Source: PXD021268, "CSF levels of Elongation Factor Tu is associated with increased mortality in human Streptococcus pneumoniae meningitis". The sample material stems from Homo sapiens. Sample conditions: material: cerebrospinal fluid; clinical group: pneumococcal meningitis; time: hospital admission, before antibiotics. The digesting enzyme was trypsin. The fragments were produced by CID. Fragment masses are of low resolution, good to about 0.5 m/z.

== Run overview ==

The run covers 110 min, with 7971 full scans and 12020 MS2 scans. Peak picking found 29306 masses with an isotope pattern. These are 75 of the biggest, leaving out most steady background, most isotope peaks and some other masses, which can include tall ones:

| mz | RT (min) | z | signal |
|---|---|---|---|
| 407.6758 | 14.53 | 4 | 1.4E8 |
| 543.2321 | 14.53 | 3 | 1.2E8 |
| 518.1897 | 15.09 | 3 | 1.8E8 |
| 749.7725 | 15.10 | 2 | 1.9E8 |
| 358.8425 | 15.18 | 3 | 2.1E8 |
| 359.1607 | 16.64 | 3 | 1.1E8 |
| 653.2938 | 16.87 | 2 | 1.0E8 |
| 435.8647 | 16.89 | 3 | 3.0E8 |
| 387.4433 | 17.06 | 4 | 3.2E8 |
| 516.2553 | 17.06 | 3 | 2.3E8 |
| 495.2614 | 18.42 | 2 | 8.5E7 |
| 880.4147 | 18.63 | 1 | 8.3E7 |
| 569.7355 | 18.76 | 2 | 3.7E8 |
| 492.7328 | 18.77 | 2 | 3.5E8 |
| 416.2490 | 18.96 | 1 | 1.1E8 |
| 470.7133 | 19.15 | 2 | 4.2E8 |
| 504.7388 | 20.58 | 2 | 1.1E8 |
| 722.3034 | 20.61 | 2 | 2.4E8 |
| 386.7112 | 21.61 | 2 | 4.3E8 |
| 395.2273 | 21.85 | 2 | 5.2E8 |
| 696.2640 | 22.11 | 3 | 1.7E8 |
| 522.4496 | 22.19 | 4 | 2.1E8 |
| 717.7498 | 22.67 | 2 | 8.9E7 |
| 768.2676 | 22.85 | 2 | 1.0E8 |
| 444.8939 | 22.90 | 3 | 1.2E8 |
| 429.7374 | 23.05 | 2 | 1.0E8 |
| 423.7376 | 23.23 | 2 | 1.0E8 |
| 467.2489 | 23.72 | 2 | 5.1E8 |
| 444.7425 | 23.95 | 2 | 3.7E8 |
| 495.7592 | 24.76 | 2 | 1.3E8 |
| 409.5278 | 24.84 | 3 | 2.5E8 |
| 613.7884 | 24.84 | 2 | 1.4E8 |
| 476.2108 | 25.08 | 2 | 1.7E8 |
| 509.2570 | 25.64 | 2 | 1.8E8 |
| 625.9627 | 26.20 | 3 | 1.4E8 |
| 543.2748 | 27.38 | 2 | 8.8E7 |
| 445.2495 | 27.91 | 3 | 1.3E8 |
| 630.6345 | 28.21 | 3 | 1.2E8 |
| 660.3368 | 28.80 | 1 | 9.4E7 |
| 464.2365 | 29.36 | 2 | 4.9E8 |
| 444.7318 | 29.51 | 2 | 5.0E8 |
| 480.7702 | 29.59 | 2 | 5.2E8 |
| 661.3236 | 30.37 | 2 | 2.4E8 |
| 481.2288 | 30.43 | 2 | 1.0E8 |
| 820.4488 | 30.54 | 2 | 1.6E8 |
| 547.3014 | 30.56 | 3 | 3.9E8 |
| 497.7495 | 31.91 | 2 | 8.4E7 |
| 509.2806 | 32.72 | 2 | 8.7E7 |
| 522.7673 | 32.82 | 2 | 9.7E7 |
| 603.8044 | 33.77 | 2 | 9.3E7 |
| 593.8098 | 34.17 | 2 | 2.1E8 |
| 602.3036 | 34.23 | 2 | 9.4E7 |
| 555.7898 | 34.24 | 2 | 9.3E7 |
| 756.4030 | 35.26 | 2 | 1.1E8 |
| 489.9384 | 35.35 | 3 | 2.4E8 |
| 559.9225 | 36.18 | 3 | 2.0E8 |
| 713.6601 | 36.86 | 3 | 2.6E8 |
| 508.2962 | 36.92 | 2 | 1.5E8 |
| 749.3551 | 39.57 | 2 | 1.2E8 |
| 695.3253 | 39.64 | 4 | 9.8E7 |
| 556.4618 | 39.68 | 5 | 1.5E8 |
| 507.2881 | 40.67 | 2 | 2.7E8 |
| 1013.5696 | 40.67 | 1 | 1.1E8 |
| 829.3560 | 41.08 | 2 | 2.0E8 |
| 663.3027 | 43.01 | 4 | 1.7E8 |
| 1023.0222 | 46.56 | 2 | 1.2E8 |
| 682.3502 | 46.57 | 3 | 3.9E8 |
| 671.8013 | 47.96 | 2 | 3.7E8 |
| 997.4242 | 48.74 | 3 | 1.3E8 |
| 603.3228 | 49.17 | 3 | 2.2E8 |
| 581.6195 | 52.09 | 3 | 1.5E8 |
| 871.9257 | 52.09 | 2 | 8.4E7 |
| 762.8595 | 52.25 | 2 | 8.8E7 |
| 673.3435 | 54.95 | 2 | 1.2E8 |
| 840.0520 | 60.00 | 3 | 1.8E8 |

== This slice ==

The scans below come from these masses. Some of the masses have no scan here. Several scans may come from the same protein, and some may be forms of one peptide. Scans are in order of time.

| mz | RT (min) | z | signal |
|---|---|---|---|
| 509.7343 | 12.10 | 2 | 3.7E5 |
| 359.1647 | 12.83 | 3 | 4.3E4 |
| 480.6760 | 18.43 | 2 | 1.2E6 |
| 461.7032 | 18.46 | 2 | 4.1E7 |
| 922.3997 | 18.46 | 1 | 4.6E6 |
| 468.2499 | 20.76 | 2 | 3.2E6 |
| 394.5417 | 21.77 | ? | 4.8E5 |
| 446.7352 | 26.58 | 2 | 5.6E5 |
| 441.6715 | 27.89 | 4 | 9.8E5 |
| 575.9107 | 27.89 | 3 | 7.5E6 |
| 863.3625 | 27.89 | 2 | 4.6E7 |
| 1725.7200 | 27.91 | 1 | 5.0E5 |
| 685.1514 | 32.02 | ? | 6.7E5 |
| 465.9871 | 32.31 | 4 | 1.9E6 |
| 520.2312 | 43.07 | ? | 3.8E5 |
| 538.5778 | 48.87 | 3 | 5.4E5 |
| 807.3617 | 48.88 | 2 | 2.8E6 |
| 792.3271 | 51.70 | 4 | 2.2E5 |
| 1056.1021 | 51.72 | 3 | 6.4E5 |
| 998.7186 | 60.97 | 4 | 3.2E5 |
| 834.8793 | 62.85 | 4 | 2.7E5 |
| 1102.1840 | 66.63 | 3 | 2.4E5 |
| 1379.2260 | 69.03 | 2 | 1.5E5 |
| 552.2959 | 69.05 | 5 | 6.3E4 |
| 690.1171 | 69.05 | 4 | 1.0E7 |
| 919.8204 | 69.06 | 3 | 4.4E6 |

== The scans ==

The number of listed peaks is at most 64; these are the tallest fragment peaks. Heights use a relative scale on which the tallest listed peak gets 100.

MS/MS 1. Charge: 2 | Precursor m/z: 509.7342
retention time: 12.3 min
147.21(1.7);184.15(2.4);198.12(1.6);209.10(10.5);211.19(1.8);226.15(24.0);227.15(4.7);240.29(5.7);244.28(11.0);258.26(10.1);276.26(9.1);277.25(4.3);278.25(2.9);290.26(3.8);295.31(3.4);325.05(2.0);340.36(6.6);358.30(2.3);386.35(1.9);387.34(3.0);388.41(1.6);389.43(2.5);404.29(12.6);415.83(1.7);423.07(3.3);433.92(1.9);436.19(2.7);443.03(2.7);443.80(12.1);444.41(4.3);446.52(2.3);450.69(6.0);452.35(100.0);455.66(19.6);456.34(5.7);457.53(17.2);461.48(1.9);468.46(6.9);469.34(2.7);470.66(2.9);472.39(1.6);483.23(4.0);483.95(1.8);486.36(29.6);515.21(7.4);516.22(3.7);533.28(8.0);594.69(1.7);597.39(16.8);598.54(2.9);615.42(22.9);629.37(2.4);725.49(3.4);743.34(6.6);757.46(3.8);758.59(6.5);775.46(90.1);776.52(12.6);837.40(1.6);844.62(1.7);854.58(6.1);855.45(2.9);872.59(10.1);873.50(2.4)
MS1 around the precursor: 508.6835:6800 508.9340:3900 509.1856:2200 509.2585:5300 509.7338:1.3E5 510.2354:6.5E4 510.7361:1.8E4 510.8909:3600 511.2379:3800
Assignments:
| m/z | ion |
|---|---|
| 147.21 | y1 |
| 226.15 | b2-H2O |
| 244.28 | b2 |
| 258.26 | y2-H2O |
| 276.26 | y2 |
| 387.34 | b3-NH3 |
| 389.43 | y3 |
| 404.29 | b3 |
| 452.35 | y7²⁺ |
| 468.46 | y4-H2O |
| 486.36 | y4 |
| 515.21 | b4-H2O |
| 533.28 | b4 |
| 597.39 | y5-H2O |
| 598.54 | y5-H2O isotope |
| 615.42 | y5 |
| 725.49 | b6-H2O |
| 743.34 | b6 |
| 757.46 | y6-H2O |
| 775.46 | y6 |
| 776.52 | y6 isotope |
| 872.59 | b7 |
| 873.50 | b7 isotope |
Possible identities:
#1 DKC(+57.02)EPLEK - high

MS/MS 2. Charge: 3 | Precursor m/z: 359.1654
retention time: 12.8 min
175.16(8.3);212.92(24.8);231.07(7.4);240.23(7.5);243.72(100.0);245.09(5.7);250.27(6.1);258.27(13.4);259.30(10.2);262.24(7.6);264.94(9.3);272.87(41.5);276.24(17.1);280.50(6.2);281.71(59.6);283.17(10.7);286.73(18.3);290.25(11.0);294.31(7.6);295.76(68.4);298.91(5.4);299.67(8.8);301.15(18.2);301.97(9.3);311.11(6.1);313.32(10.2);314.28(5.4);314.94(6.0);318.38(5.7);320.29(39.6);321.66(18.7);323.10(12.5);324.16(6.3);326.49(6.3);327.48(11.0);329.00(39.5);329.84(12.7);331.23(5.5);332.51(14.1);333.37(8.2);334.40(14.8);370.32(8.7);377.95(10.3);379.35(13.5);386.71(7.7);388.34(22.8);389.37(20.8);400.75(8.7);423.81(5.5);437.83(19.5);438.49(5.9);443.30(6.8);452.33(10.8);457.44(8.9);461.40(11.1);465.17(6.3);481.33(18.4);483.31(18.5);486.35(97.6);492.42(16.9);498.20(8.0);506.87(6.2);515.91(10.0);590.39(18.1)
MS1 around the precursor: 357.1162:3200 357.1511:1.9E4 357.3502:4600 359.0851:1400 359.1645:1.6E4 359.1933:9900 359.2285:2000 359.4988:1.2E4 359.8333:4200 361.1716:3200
Against scan 1, the neutral mass is about 57.02 Da heavier. Recurring here: scan 1's y2, y4 and y7²⁺. Shifted by that mass: that scan's b2 to 301.15, b3 to 461.40, b4 to 590.39.
Assignments:
| m/z | ion |
|---|---|
| 243.72 | y4²⁺ |
| 276.24 | y2 |
| 283.17 | b2-H2O |
| 295.76 | b4²⁺ |
| 301.15 | b2 |
| 388.34 | y6²⁺ |
| 400.75 | b6²⁺ |
| 452.33 | y7²⁺ |
| 461.40 | b3 |
| 486.35 | y4 |
| 590.39 | b4 |
Possible identities:
#1 (+57.02)-DKC(+57.02)EPLEK - medium
#2 D(+57.02)KC(+57.02)EPLEK - very low

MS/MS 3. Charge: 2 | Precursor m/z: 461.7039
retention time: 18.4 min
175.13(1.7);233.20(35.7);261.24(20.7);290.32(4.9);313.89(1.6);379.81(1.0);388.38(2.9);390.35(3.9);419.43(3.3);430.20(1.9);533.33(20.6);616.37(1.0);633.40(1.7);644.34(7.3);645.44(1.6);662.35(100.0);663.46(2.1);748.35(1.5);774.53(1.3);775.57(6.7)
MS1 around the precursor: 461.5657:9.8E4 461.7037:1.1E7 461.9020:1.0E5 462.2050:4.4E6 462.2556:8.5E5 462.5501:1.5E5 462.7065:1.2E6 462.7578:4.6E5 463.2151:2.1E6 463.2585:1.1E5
Assignments:
| m/z | ion |
|---|---|
| 233.20 | a2 |
| 261.24 | b2 |
| 290.32 | y2 |
| 388.38 | y6²⁺ |
| 390.35 | b3 |
| 419.43 | y3 |
| 533.33 | y4 |
| 633.40 | b5 |
| 644.34 | y5-H2O |
| 662.35 | y5 |
| 663.46 | y5 isotope |
| 775.57 | y6 |
Possible identities:
#1 FLENEDR - high

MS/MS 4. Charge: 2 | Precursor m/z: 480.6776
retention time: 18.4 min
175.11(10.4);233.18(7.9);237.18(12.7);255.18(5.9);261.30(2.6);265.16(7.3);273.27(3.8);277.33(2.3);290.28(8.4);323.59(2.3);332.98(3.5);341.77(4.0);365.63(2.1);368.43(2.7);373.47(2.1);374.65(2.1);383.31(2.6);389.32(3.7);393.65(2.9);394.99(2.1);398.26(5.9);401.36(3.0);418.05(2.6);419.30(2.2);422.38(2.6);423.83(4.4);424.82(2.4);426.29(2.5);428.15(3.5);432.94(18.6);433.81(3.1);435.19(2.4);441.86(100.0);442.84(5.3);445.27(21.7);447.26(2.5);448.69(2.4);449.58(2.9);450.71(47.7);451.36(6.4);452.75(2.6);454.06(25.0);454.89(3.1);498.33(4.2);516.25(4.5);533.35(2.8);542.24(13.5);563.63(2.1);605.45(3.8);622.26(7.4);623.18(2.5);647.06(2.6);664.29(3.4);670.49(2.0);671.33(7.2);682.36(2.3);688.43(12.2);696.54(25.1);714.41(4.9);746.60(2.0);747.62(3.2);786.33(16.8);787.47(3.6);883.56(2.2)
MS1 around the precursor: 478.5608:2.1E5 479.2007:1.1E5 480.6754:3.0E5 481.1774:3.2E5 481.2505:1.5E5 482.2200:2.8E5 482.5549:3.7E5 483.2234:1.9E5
Relative to scan 3, this peptide measures about 37.95 Da heavier. Recurring here: that scan's b2, y2, y3 and y4. Shifted by that mass: that scan's b3 to 428.15, b5 to 671.33.
Assignments:
| m/z | ion |
|---|---|
| 175.11 | y1 |
| 233.18 | a2 |
| 261.30 | b2 |
| 290.28 | y2 |
| 419.30 | y3 |
| 428.15 | b3 |
| 516.25 | y4-NH3 |
| 533.35 | y4 |
| 542.24 | b4 |
| 671.33 | b5 |
| 682.36 | y5-H2O |
| 786.33 | b6 |
| 787.47 | b6 isotope |
Possible identities:
#1 FLENEDR + a calcium ion in place of two protons (+37.947 Da) (site open) - fairly high

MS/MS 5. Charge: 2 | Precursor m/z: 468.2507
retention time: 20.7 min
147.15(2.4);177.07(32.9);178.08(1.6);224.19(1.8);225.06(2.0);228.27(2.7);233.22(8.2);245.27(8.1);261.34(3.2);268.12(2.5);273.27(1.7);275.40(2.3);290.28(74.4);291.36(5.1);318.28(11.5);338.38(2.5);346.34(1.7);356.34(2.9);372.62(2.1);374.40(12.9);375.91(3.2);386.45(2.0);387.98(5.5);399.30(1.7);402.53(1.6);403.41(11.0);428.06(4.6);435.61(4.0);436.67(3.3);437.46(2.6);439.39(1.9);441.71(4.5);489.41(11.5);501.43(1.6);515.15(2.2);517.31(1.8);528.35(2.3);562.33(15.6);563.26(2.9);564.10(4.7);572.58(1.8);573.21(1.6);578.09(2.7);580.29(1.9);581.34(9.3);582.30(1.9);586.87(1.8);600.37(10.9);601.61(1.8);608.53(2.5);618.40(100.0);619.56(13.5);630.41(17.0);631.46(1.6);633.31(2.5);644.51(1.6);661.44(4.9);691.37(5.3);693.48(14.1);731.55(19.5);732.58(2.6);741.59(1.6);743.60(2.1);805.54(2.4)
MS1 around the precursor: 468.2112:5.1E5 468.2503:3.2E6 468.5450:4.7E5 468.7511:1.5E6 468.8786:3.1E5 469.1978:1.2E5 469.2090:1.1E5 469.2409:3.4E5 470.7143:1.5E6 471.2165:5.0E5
Assignments:
| m/z | ion |
|---|---|
| 147.15 | y1 |
| 177.07 | a1 |
| 245.27 | y4²⁺ |
| 275.40 | y2 |
| 290.28 | a2 |
| 318.28 | b2 |
| 356.34 | y3-H2O |
| 374.40 | y3 |
| 489.41 | y4 |
| 562.33 | b4 |
| 563.26 | b4 isotope |
| 600.37 | y5-H2O |
| 618.40 | y5 |
| 619.56 | y5 isotope |
| 661.44 | b5 |
| 731.55 | y6 |
| 732.58 | y6 isotope |
Possible identities:
#1 (+57.02)-FLEDVKK - low

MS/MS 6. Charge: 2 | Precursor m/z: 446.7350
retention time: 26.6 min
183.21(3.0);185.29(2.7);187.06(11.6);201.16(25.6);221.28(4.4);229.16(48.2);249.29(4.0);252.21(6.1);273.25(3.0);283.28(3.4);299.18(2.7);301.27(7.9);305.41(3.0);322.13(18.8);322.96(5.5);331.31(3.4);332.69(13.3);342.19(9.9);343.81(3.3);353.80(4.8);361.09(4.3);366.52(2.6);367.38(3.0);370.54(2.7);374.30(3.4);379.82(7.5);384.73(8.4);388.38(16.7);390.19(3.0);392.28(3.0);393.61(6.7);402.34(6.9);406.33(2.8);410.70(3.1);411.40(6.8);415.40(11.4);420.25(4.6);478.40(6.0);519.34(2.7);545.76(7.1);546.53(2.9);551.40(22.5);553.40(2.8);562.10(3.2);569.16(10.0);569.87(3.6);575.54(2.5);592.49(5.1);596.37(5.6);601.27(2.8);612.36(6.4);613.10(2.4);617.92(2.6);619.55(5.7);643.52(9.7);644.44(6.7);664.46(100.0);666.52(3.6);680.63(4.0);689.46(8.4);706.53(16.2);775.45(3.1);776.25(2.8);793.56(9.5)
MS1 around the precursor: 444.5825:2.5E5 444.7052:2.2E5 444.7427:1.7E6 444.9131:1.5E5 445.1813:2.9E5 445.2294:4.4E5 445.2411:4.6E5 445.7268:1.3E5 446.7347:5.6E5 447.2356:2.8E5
Assignments:
| m/z | ion |
|---|---|
| 187.06 | y2 |
| 201.16 | a2 |
| 229.16 | b2 |
| 301.27 | y3 |
| 332.69 | y6²⁺ |
| 342.19 | b3 |
| 388.38 | y7-H2O²⁺ |
| 551.40 | y5 |
| 592.49 | b5 |
| 664.46 | y6 |
| 689.46 | b6-NH3 |
| 706.53 | b6 |
| 793.56 | y7 |
Possible identities:
#1 VELLHNPA - high

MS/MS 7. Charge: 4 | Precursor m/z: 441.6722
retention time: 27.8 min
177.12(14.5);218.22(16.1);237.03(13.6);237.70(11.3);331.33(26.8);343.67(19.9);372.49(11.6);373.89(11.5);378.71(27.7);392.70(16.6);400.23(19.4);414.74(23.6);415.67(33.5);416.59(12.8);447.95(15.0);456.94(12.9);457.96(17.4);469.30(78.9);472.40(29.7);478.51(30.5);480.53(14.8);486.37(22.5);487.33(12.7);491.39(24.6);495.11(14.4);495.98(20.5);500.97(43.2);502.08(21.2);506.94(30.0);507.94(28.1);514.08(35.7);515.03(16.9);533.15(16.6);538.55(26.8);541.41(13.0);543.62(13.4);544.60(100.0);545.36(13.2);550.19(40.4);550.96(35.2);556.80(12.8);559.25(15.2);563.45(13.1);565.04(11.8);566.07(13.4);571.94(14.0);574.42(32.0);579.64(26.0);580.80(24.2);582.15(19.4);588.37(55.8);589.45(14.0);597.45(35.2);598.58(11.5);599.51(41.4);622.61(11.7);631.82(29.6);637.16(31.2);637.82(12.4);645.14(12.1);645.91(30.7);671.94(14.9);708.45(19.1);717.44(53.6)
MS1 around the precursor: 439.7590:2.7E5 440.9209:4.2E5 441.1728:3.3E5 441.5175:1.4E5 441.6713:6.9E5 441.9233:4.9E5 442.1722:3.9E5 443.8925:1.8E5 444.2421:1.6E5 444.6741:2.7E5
Assignments:
| m/z | ion |
|---|---|
| 218.22 | y2 |
| 331.33 | y3 |
| 469.30 | y8²⁺ |
| 491.39 | y4 |
| 588.37 | y10²⁺ |
| 631.82 | y11²⁺ |
| 637.16 | b11²⁺ |
| 717.44 | b12²⁺ |
Possible identities:
#1 IEC(+57.02)VSAETTEDC(+57.02)IAK, carrying a calcium ion in place of two protons (+37.947 Da) at an undetermined site - very low

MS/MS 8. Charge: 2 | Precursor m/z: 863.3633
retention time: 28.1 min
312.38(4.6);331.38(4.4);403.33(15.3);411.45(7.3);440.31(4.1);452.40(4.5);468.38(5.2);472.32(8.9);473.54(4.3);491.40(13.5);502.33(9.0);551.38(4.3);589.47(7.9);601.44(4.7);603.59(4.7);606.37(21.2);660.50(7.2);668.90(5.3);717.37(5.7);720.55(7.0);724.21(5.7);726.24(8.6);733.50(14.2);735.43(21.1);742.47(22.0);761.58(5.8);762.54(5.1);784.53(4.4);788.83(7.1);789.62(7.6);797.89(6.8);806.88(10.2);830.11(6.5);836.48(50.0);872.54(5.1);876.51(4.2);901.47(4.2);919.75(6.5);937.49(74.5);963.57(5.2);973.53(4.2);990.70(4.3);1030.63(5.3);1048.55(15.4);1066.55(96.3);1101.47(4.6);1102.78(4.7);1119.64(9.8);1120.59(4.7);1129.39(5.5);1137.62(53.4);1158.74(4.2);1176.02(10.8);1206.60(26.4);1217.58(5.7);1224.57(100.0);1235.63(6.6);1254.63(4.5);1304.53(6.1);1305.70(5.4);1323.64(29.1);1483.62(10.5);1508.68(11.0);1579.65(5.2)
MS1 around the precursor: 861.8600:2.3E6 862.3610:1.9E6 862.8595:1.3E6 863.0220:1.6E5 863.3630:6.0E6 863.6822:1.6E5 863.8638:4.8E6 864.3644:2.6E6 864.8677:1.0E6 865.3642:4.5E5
Assignments:
| m/z | ion |
|---|---|
| 331.38 | y3 |
| 403.33 | b3 |
| 491.40 | y4 |
| 502.33 | b4 |
| 606.37 | y5 |
| 660.50 | b6 |
| 717.37 | y6-H2O |
| 733.50 | y13-H2O²⁺ |
| 735.43 | y6 |
| 742.47 | y13²⁺ |
| 806.88 | y14²⁺ |
| 836.48 | y7 |
| 872.54 | b8-H2O |
| 937.49 | y8 |
| 963.57 | a9 |
| 973.53 | b9-H2O |
| 1048.55 | y9-H2O |
| 1066.55 | y9 |
| 1119.64 | y10-H2O |
| 1137.62 | y10 |
| 1206.60 | y11-H2O |
| 1217.58 | b11-H2O |
| 1224.57 | y11 |
| 1235.63 | b11 |
| 1323.64 | y12 |
| 1483.62 | y13 |
| 1508.68 | b13 |
| 1579.65 | b14 |
Possible identities:
#1 IEC(+57.02)VSAETTEDC(+57.02)IAK - high

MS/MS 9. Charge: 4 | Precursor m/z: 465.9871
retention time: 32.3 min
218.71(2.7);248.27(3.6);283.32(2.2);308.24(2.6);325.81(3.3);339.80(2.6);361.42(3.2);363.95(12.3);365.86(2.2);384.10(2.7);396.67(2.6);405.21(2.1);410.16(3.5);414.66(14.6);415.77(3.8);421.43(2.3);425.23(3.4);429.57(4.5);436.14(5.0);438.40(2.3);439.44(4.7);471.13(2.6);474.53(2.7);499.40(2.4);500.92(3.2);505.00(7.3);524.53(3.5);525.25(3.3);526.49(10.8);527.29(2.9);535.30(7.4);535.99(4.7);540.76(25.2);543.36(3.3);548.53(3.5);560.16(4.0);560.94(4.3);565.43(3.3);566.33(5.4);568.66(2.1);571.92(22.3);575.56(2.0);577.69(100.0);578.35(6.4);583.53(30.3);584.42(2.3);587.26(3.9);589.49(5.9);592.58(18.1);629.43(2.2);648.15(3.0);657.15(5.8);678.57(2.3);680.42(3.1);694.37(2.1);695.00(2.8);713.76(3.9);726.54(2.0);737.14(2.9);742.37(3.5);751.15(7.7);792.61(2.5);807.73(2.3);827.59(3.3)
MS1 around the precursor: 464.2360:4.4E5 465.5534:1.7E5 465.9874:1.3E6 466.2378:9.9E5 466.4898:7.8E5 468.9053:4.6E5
Assignments:
| m/z | ion |
|---|---|
| 248.27 | y2 |
| 361.42 | y3 |
| 363.95 | y6²⁺ |
| 414.66 | y7²⁺ |
| 474.53 | y4 |
| 526.49 | y9-H2O²⁺ |
| 583.53 | y10-H2O²⁺ |
| 589.49 | y5 |
| 592.58 | y10²⁺ |
| 678.57 | b5 |
| 726.54 | y6 |
| 792.61 | b6 |
| 827.59 | y7 |
Possible identities:
#1 (+57.02)-LQHLENELTHDIITK - low
#2 LQH(+57.02)LENELTHDIITK - very low

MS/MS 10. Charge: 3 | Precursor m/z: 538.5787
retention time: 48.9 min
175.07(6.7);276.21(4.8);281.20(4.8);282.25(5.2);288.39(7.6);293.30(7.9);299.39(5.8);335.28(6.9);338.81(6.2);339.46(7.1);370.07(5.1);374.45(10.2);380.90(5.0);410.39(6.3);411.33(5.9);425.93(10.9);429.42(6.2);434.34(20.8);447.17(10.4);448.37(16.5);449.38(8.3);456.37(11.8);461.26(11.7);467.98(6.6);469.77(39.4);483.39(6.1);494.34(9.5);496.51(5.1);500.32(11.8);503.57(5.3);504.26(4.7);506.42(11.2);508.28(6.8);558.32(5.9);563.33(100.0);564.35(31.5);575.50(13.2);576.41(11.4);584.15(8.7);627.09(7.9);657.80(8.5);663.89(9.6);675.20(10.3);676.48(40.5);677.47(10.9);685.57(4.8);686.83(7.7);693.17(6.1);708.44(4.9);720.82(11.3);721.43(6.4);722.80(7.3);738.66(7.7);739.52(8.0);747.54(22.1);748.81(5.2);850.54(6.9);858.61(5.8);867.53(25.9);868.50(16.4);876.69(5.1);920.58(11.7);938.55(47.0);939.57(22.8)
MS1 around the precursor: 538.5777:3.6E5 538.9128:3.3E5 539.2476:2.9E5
Assignments:
| m/z | ion |
|---|---|
| 288.39 | y2 |
| 299.39 | b3 |
| 338.81 | y5²⁺ |
| 374.45 | y6²⁺ |
| 410.39 | b4-H2O |
| 434.34 | b7²⁺ |
| 448.37 | y3 |
| 469.77 | b8²⁺ |
| 563.33 | y4 |
| 564.35 | y4 isotope |
| 584.15 | b10²⁺ |
| 663.89 | b11²⁺ |
| 676.48 | y5 |
| 677.47 | y5 isotope |
| 720.82 | b12²⁺ |
| 721.43 | b6-NH3 |
| 747.54 | y6 |
| 867.53 | b7 |
| 868.50 | b7 isotope |
| 876.69 | y7 |
| 920.58 | b8-H2O |
| 938.55 | b8 |
| 939.57 | b8 isotope |
Possible identities:
#1 QLGEFYEALDC(+57.02)LR - high

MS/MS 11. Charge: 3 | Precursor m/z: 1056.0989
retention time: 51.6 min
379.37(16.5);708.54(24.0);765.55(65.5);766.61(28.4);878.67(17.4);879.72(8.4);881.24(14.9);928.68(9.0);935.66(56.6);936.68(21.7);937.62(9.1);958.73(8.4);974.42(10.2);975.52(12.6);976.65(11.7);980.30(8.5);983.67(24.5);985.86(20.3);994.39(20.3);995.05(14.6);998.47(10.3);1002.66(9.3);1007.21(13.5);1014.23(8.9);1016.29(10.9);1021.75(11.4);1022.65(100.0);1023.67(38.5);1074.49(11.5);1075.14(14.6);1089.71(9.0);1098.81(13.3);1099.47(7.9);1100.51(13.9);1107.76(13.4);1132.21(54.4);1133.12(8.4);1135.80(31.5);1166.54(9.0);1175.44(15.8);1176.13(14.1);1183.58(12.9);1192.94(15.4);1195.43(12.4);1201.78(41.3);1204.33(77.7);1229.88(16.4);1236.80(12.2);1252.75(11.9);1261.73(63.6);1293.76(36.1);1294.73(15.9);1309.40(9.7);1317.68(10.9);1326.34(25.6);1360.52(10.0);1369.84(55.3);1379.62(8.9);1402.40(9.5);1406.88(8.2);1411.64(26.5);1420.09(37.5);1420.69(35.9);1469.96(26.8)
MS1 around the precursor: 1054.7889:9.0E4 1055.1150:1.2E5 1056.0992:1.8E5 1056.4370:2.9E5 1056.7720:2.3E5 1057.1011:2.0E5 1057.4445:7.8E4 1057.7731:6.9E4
Assignments:
| m/z | ion |
|---|---|
| 379.37 | y3 |
| 708.54 | y6 |
| 765.55 | y7 |
| 766.61 | y7 isotope |
| 878.67 | y8 |
| 879.72 | y8 isotope |
| 881.24 | b16²⁺ |
| 928.68 | b17-H2O²⁺ |
| 935.66 | y9 |
| 936.68 | y9 isotope |
| 1022.65 | y10 |
| 1023.67 | y10 isotope |
| 1074.49 | y20²⁺ |
| 1107.76 | b21-H2O²⁺ |
| 1132.21 | y21²⁺ |
| 1135.80 | y11 |
| 1201.78 | b23²⁺ |
| 1204.33 | y23²⁺ |
| 1236.80 | y12 |
| 1261.73 | y24²⁺ |
| 1293.76 | y13 |
| 1294.73 | y13 isotope |
| 1326.34 | y25²⁺ |
| 1369.84 | y26²⁺ |
| 1406.88 | y14 |
| 1420.09 | y27²⁺ |
| 1469.96 | y28²⁺ |
Possible identities:
#1 EVVTSEDGSDC(+57.02)PEAMDLGTLSGIGTLDGFR plus a potassium ion in place of a proton (+37.956 Da), site not determined - fairly high

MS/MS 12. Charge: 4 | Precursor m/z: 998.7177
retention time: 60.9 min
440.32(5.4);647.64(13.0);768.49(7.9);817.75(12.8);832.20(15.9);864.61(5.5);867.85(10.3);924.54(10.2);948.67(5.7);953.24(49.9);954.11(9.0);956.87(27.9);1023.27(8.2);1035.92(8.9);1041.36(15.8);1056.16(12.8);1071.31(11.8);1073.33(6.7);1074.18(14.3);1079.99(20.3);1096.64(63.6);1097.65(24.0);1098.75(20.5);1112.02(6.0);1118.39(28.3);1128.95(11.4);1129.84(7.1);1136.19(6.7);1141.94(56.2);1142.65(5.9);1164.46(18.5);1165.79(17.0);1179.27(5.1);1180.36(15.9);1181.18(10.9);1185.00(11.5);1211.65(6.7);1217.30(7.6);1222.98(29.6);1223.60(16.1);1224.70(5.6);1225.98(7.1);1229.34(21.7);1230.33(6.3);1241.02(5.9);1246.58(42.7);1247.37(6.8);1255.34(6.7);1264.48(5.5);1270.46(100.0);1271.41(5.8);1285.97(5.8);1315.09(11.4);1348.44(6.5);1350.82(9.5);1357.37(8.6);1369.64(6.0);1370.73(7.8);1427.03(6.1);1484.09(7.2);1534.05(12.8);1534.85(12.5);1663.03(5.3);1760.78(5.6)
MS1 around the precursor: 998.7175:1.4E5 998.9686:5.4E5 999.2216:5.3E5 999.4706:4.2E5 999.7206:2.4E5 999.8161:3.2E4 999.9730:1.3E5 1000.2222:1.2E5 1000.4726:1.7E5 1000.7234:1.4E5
Assignments: no ion series assigned
Possible identities: no confident match

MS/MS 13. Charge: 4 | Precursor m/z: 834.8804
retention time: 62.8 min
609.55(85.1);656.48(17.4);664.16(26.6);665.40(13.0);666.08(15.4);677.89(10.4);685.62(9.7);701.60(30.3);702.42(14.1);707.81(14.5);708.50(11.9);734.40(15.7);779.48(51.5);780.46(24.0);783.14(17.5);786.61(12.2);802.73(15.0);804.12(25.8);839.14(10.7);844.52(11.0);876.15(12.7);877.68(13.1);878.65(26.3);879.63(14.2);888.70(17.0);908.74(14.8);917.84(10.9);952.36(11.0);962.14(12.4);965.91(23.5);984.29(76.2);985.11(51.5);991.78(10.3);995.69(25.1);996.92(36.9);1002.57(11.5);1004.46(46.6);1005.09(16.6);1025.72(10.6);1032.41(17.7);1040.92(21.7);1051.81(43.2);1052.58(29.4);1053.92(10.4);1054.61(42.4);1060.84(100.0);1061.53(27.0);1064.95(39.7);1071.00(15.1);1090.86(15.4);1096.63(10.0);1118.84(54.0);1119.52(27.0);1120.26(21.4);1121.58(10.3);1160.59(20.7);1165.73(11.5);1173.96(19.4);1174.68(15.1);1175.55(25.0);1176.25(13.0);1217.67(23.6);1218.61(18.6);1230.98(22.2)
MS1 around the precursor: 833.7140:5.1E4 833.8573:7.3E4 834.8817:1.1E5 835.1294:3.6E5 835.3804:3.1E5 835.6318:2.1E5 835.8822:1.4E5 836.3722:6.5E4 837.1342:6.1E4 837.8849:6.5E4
Assignments:
| m/z | ion |
|---|---|
| 609.55 | y10²⁺ |
| 779.48 | y6 |
| 780.46 | y6 isotope |
| 878.65 | y7 |
| 879.63 | y7 isotope |
| 984.29 | y16²⁺ |
| 991.78 | y8 |
| 1004.46 | b18²⁺ |
| 1040.92 | y17²⁺ |
| 1051.81 | b19-H2O²⁺ |
| 1060.84 | b19²⁺ |
| 1118.84 | y19²⁺ |
| 1173.96 | b21²⁺ |
| 1217.67 | y10 |
| 1218.61 | y10 isotope |
Possible identities:
#1 QDSLSSQNQLGVLPLSWDIPELVNM(+15.99)GQWK with a calcium ion in place of two protons (+37.947 Da); the site is not settled - low

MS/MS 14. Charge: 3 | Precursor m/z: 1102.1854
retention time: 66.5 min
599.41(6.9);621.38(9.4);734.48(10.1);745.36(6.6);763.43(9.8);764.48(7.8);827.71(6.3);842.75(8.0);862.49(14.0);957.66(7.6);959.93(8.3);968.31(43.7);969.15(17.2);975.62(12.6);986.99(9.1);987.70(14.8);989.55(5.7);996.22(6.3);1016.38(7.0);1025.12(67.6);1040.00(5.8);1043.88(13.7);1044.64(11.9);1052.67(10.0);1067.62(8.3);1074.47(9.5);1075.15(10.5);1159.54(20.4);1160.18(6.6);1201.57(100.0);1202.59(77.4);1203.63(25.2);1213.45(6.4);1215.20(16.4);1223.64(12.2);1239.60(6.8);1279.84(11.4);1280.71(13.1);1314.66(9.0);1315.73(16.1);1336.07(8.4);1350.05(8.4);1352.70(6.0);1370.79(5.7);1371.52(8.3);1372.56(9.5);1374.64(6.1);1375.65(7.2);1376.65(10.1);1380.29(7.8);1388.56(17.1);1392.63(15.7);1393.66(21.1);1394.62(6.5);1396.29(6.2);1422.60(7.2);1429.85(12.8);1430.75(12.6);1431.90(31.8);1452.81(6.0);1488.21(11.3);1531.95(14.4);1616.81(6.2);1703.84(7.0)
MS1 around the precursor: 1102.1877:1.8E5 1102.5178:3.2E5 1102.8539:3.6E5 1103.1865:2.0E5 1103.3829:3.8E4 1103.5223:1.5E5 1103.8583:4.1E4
Assignments:
| m/z | ion |
|---|---|
| 734.48 | b14²⁺ |
| 745.36 | y6-H2O |
| 763.43 | y6 |
| 862.49 | y7 |
| 957.66 | y8-H2O |
| 968.31 | y16²⁺ |
| 975.62 | y8 |
| 986.99 | b18-H2O²⁺ |
| 996.22 | b18²⁺ |
| 1052.67 | b19²⁺ |
| 1074.47 | y18²⁺ |
| 1159.54 | y20²⁺ |
| 1201.57 | y10 |
| 1202.59 | y10 isotope |
| 1239.60 | b12-H2O |
| 1314.66 | y11 |
| 1352.70 | b13-H2O |
| 1370.79 | b13 |
| 1488.21 | y26²⁺ |
Possible identities:
#1 QDSLSSQNQLGVLPLSWDIPELVNMGQWK + a sodium ion in place of a proton (+21.982 Da) (site open) - low

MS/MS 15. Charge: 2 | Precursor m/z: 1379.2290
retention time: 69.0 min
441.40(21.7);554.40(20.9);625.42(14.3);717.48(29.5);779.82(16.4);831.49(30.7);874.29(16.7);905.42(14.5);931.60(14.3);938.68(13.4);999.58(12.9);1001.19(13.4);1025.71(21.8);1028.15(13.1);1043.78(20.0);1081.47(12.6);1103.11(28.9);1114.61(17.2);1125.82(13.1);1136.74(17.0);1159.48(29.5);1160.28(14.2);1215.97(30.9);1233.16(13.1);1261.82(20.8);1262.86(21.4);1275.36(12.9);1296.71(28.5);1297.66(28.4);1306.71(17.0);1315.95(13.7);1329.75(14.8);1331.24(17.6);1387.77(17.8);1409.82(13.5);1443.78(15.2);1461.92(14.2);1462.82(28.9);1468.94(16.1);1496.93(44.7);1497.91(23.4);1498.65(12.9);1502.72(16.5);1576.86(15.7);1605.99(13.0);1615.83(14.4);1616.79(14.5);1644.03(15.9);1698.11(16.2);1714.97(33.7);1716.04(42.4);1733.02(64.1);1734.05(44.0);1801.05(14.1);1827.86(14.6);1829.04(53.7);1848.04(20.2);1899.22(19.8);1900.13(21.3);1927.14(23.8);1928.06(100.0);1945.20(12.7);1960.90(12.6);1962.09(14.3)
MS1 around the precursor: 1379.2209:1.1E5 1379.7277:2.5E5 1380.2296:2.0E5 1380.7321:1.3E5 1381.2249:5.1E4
Assignments:
| m/z | ion |
|---|---|
| 441.40 | b4 or y3 |
| 554.40 | y4 |
| 717.48 | y5 |
| 831.49 | y6 |
| 1025.71 | b9 |
| 1043.78 | y8 |
| 1114.61 | y9 |
| 1159.48 | y19²⁺ or b20²⁺ |
| 1215.97 | y20²⁺ |
| 1261.82 | y10 |
| 1296.71 | b11 |
| 1297.66 | b11 isotope |
| 1461.92 | y12 |
| 1468.94 | a13 |
| 1496.93 | b13 |
| 1497.91 | b13 isotope |
| 1576.86 | y13 |
| 1644.03 | b14 |
| 1714.97 | b15 |
| 1733.02 | y14 |
| 1734.05 | y14 isotope |
| 1848.04 | y15 |
| 1899.22 | a17 |
| 1927.14 | b17 |
Possible identities:
#1 IVDLVKELDRDTVFALVNYIFFK - high

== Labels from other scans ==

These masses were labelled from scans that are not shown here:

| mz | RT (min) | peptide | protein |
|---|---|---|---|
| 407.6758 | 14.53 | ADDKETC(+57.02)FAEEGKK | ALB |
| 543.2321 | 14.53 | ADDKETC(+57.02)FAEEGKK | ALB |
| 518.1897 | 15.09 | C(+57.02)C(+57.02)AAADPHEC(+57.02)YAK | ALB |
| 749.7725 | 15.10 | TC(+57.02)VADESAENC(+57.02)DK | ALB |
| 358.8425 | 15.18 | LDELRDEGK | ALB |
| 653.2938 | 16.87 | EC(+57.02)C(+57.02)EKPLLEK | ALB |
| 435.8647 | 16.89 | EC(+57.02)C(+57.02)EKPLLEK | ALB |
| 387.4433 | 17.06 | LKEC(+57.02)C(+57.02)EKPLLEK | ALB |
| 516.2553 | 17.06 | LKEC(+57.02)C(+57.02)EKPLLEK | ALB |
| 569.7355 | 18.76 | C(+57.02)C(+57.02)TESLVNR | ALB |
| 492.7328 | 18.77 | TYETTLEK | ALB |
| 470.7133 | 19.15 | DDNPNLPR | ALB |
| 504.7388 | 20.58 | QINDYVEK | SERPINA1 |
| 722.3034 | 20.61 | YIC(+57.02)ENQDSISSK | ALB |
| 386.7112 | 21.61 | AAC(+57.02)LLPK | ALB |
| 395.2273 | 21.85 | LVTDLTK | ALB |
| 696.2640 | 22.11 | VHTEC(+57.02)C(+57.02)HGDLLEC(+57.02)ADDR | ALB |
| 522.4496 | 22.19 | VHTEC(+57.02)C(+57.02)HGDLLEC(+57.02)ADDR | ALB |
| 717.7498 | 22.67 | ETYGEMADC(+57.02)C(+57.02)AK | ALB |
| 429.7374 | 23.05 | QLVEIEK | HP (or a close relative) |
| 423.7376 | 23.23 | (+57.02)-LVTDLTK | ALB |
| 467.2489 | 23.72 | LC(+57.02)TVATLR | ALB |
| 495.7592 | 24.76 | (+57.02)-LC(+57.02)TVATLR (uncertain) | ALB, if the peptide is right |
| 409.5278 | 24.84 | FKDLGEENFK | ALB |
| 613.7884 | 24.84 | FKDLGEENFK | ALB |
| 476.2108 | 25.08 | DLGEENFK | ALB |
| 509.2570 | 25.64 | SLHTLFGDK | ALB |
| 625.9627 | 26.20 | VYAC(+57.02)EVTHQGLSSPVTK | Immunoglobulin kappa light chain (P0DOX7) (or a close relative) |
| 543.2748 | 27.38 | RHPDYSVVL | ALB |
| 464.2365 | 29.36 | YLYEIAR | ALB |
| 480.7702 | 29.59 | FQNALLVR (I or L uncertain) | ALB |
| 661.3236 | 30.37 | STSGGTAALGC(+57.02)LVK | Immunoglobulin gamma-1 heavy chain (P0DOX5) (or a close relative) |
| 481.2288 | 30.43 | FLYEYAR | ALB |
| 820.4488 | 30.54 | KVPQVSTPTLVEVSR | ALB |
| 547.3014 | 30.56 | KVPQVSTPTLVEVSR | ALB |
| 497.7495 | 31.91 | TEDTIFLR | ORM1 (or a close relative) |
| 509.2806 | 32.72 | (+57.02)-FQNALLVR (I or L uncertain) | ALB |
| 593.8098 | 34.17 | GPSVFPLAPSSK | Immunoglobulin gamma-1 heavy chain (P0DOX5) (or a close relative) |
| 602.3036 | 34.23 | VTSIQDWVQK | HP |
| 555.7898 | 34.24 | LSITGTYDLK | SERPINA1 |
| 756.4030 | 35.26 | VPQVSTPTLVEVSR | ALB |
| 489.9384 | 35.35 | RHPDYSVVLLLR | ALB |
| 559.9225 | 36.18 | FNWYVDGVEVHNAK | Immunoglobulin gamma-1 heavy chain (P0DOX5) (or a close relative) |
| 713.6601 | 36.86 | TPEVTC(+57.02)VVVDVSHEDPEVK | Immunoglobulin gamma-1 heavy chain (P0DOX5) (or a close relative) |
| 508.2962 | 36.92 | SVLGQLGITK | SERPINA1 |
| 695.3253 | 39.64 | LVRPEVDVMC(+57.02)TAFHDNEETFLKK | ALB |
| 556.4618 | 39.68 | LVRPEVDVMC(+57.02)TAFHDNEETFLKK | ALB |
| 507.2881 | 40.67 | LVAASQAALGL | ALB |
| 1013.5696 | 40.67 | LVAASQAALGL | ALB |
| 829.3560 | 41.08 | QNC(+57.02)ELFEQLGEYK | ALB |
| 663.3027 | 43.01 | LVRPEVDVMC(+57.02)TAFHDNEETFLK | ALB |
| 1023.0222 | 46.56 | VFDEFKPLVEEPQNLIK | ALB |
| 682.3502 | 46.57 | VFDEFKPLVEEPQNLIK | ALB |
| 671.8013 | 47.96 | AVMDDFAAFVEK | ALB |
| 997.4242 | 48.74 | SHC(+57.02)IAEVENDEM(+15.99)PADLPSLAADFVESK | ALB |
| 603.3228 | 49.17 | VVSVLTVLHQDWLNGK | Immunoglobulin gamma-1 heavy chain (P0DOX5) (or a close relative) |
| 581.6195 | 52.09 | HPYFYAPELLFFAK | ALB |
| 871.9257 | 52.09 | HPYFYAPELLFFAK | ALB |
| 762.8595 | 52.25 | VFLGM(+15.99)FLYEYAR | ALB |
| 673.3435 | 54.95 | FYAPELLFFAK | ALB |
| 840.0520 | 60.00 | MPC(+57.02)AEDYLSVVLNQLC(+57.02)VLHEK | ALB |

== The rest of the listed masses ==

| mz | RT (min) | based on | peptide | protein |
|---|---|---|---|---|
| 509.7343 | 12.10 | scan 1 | DKC(+57.02)EPLEK | ORM1 (or a close relative) |
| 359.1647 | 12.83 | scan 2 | (+57.02)-DKC(+57.02)EPLEK (site uncertain) | ORM1 (or a close relative) |
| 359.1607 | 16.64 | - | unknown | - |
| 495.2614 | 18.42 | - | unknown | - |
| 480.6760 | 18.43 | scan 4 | FLENEDR + a calcium ion in place of two protons (+37.947 Da) (site open) | SERPINA1 |
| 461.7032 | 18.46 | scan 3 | FLENEDR | SERPINA1 |
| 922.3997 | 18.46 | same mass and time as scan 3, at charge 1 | FLENEDR | SERPINA1 |
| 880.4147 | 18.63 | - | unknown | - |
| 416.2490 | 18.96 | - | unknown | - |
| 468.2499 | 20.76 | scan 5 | (+57.02)-FLEDVKK (only a guess) | SERPINA1, if the peptide is right |
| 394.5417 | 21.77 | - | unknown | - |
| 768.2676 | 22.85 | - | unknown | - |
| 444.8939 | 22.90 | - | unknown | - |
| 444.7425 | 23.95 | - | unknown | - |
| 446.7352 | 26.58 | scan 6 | VELLHNPA | C3 |
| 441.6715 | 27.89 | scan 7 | IEC(+57.02)VSAETTEDC(+57.02)IAK, carrying a calcium ion in place of two protons (+37.947 Da) at an undetermined site (only a guess) | TF, if the peptide is right |
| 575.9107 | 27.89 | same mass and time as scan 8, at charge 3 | IEC(+57.02)VSAETTEDC(+57.02)IAK | TF |
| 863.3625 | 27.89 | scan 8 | IEC(+57.02)VSAETTEDC(+57.02)IAK | TF |
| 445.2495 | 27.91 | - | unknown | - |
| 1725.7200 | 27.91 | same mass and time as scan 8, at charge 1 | IEC(+57.02)VSAETTEDC(+57.02)IAK | TF |
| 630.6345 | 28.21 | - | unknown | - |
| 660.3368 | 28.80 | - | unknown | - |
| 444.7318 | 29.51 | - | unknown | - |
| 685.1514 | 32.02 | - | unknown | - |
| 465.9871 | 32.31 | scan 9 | (+57.02)-LQHLENELTHDIITK (site uncertain) | SERPINA1 |
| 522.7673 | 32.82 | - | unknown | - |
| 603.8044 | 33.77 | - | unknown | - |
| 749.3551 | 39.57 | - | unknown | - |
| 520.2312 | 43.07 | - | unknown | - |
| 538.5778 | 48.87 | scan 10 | QLGEFYEALDC(+57.02)LR | ORM1 |
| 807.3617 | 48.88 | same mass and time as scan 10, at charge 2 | QLGEFYEALDC(+57.02)LR | ORM1 |
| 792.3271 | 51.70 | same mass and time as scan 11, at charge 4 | EVVTSEDGSDC(+57.02)PEAMDLGTLSGIGTLDGFR and a potassium ion in place of a proton (+37.956 Da), position not fixed by the fragments | FGA |
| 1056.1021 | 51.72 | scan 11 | EVVTSEDGSDC(+57.02)PEAMDLGTLSGIGTLDGFR with a potassium ion in place of a proton (+37.956 Da); the site is not settled | FGA |
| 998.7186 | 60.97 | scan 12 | unknown | - |
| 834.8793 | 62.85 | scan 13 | QDSLSSQNQLGVLPLSWDIPELVNM(+15.99)GQWK + a calcium ion in place of two protons (+37.947 Da) (site open) (only a guess) | C3, if the peptide is right |
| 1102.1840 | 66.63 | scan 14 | QDSLSSQNQLGVLPLSWDIPELVNMGQWK and a sodium ion in place of a proton (+21.982 Da), position not fixed by the fragments (only a guess) | C3, if the peptide is right |
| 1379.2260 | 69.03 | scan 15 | IVDLVKELDRDTVFALVNYIFFK | SERPINA1 |
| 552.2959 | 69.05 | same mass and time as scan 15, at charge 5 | IVDLVKELDRDTVFALVNYIFFK | SERPINA1 |
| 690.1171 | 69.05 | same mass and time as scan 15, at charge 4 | IVDLVKELDRDTVFALVNYIFFK | SERPINA1 |
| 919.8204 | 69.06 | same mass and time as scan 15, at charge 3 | IVDLVKELDRDTVFALVNYIFFK | SERPINA1 |

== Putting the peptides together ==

- Scans 1, 2 and 10: 2 peptides of Alpha-1-acid glycoprotein 1 (ORM1, P02763). These scans cover residues 155-167 and 181-188 of its 201 residues. 1 of the peptides could also come from a close relative.
- Scans 3, 4, 9 and 15: 3 peptides of Alpha-1-antitrypsin (SERPINA1, P01009). These scans cover residues 193-215 and 284-305 of its 418 residues. Scan 5 may belong here too.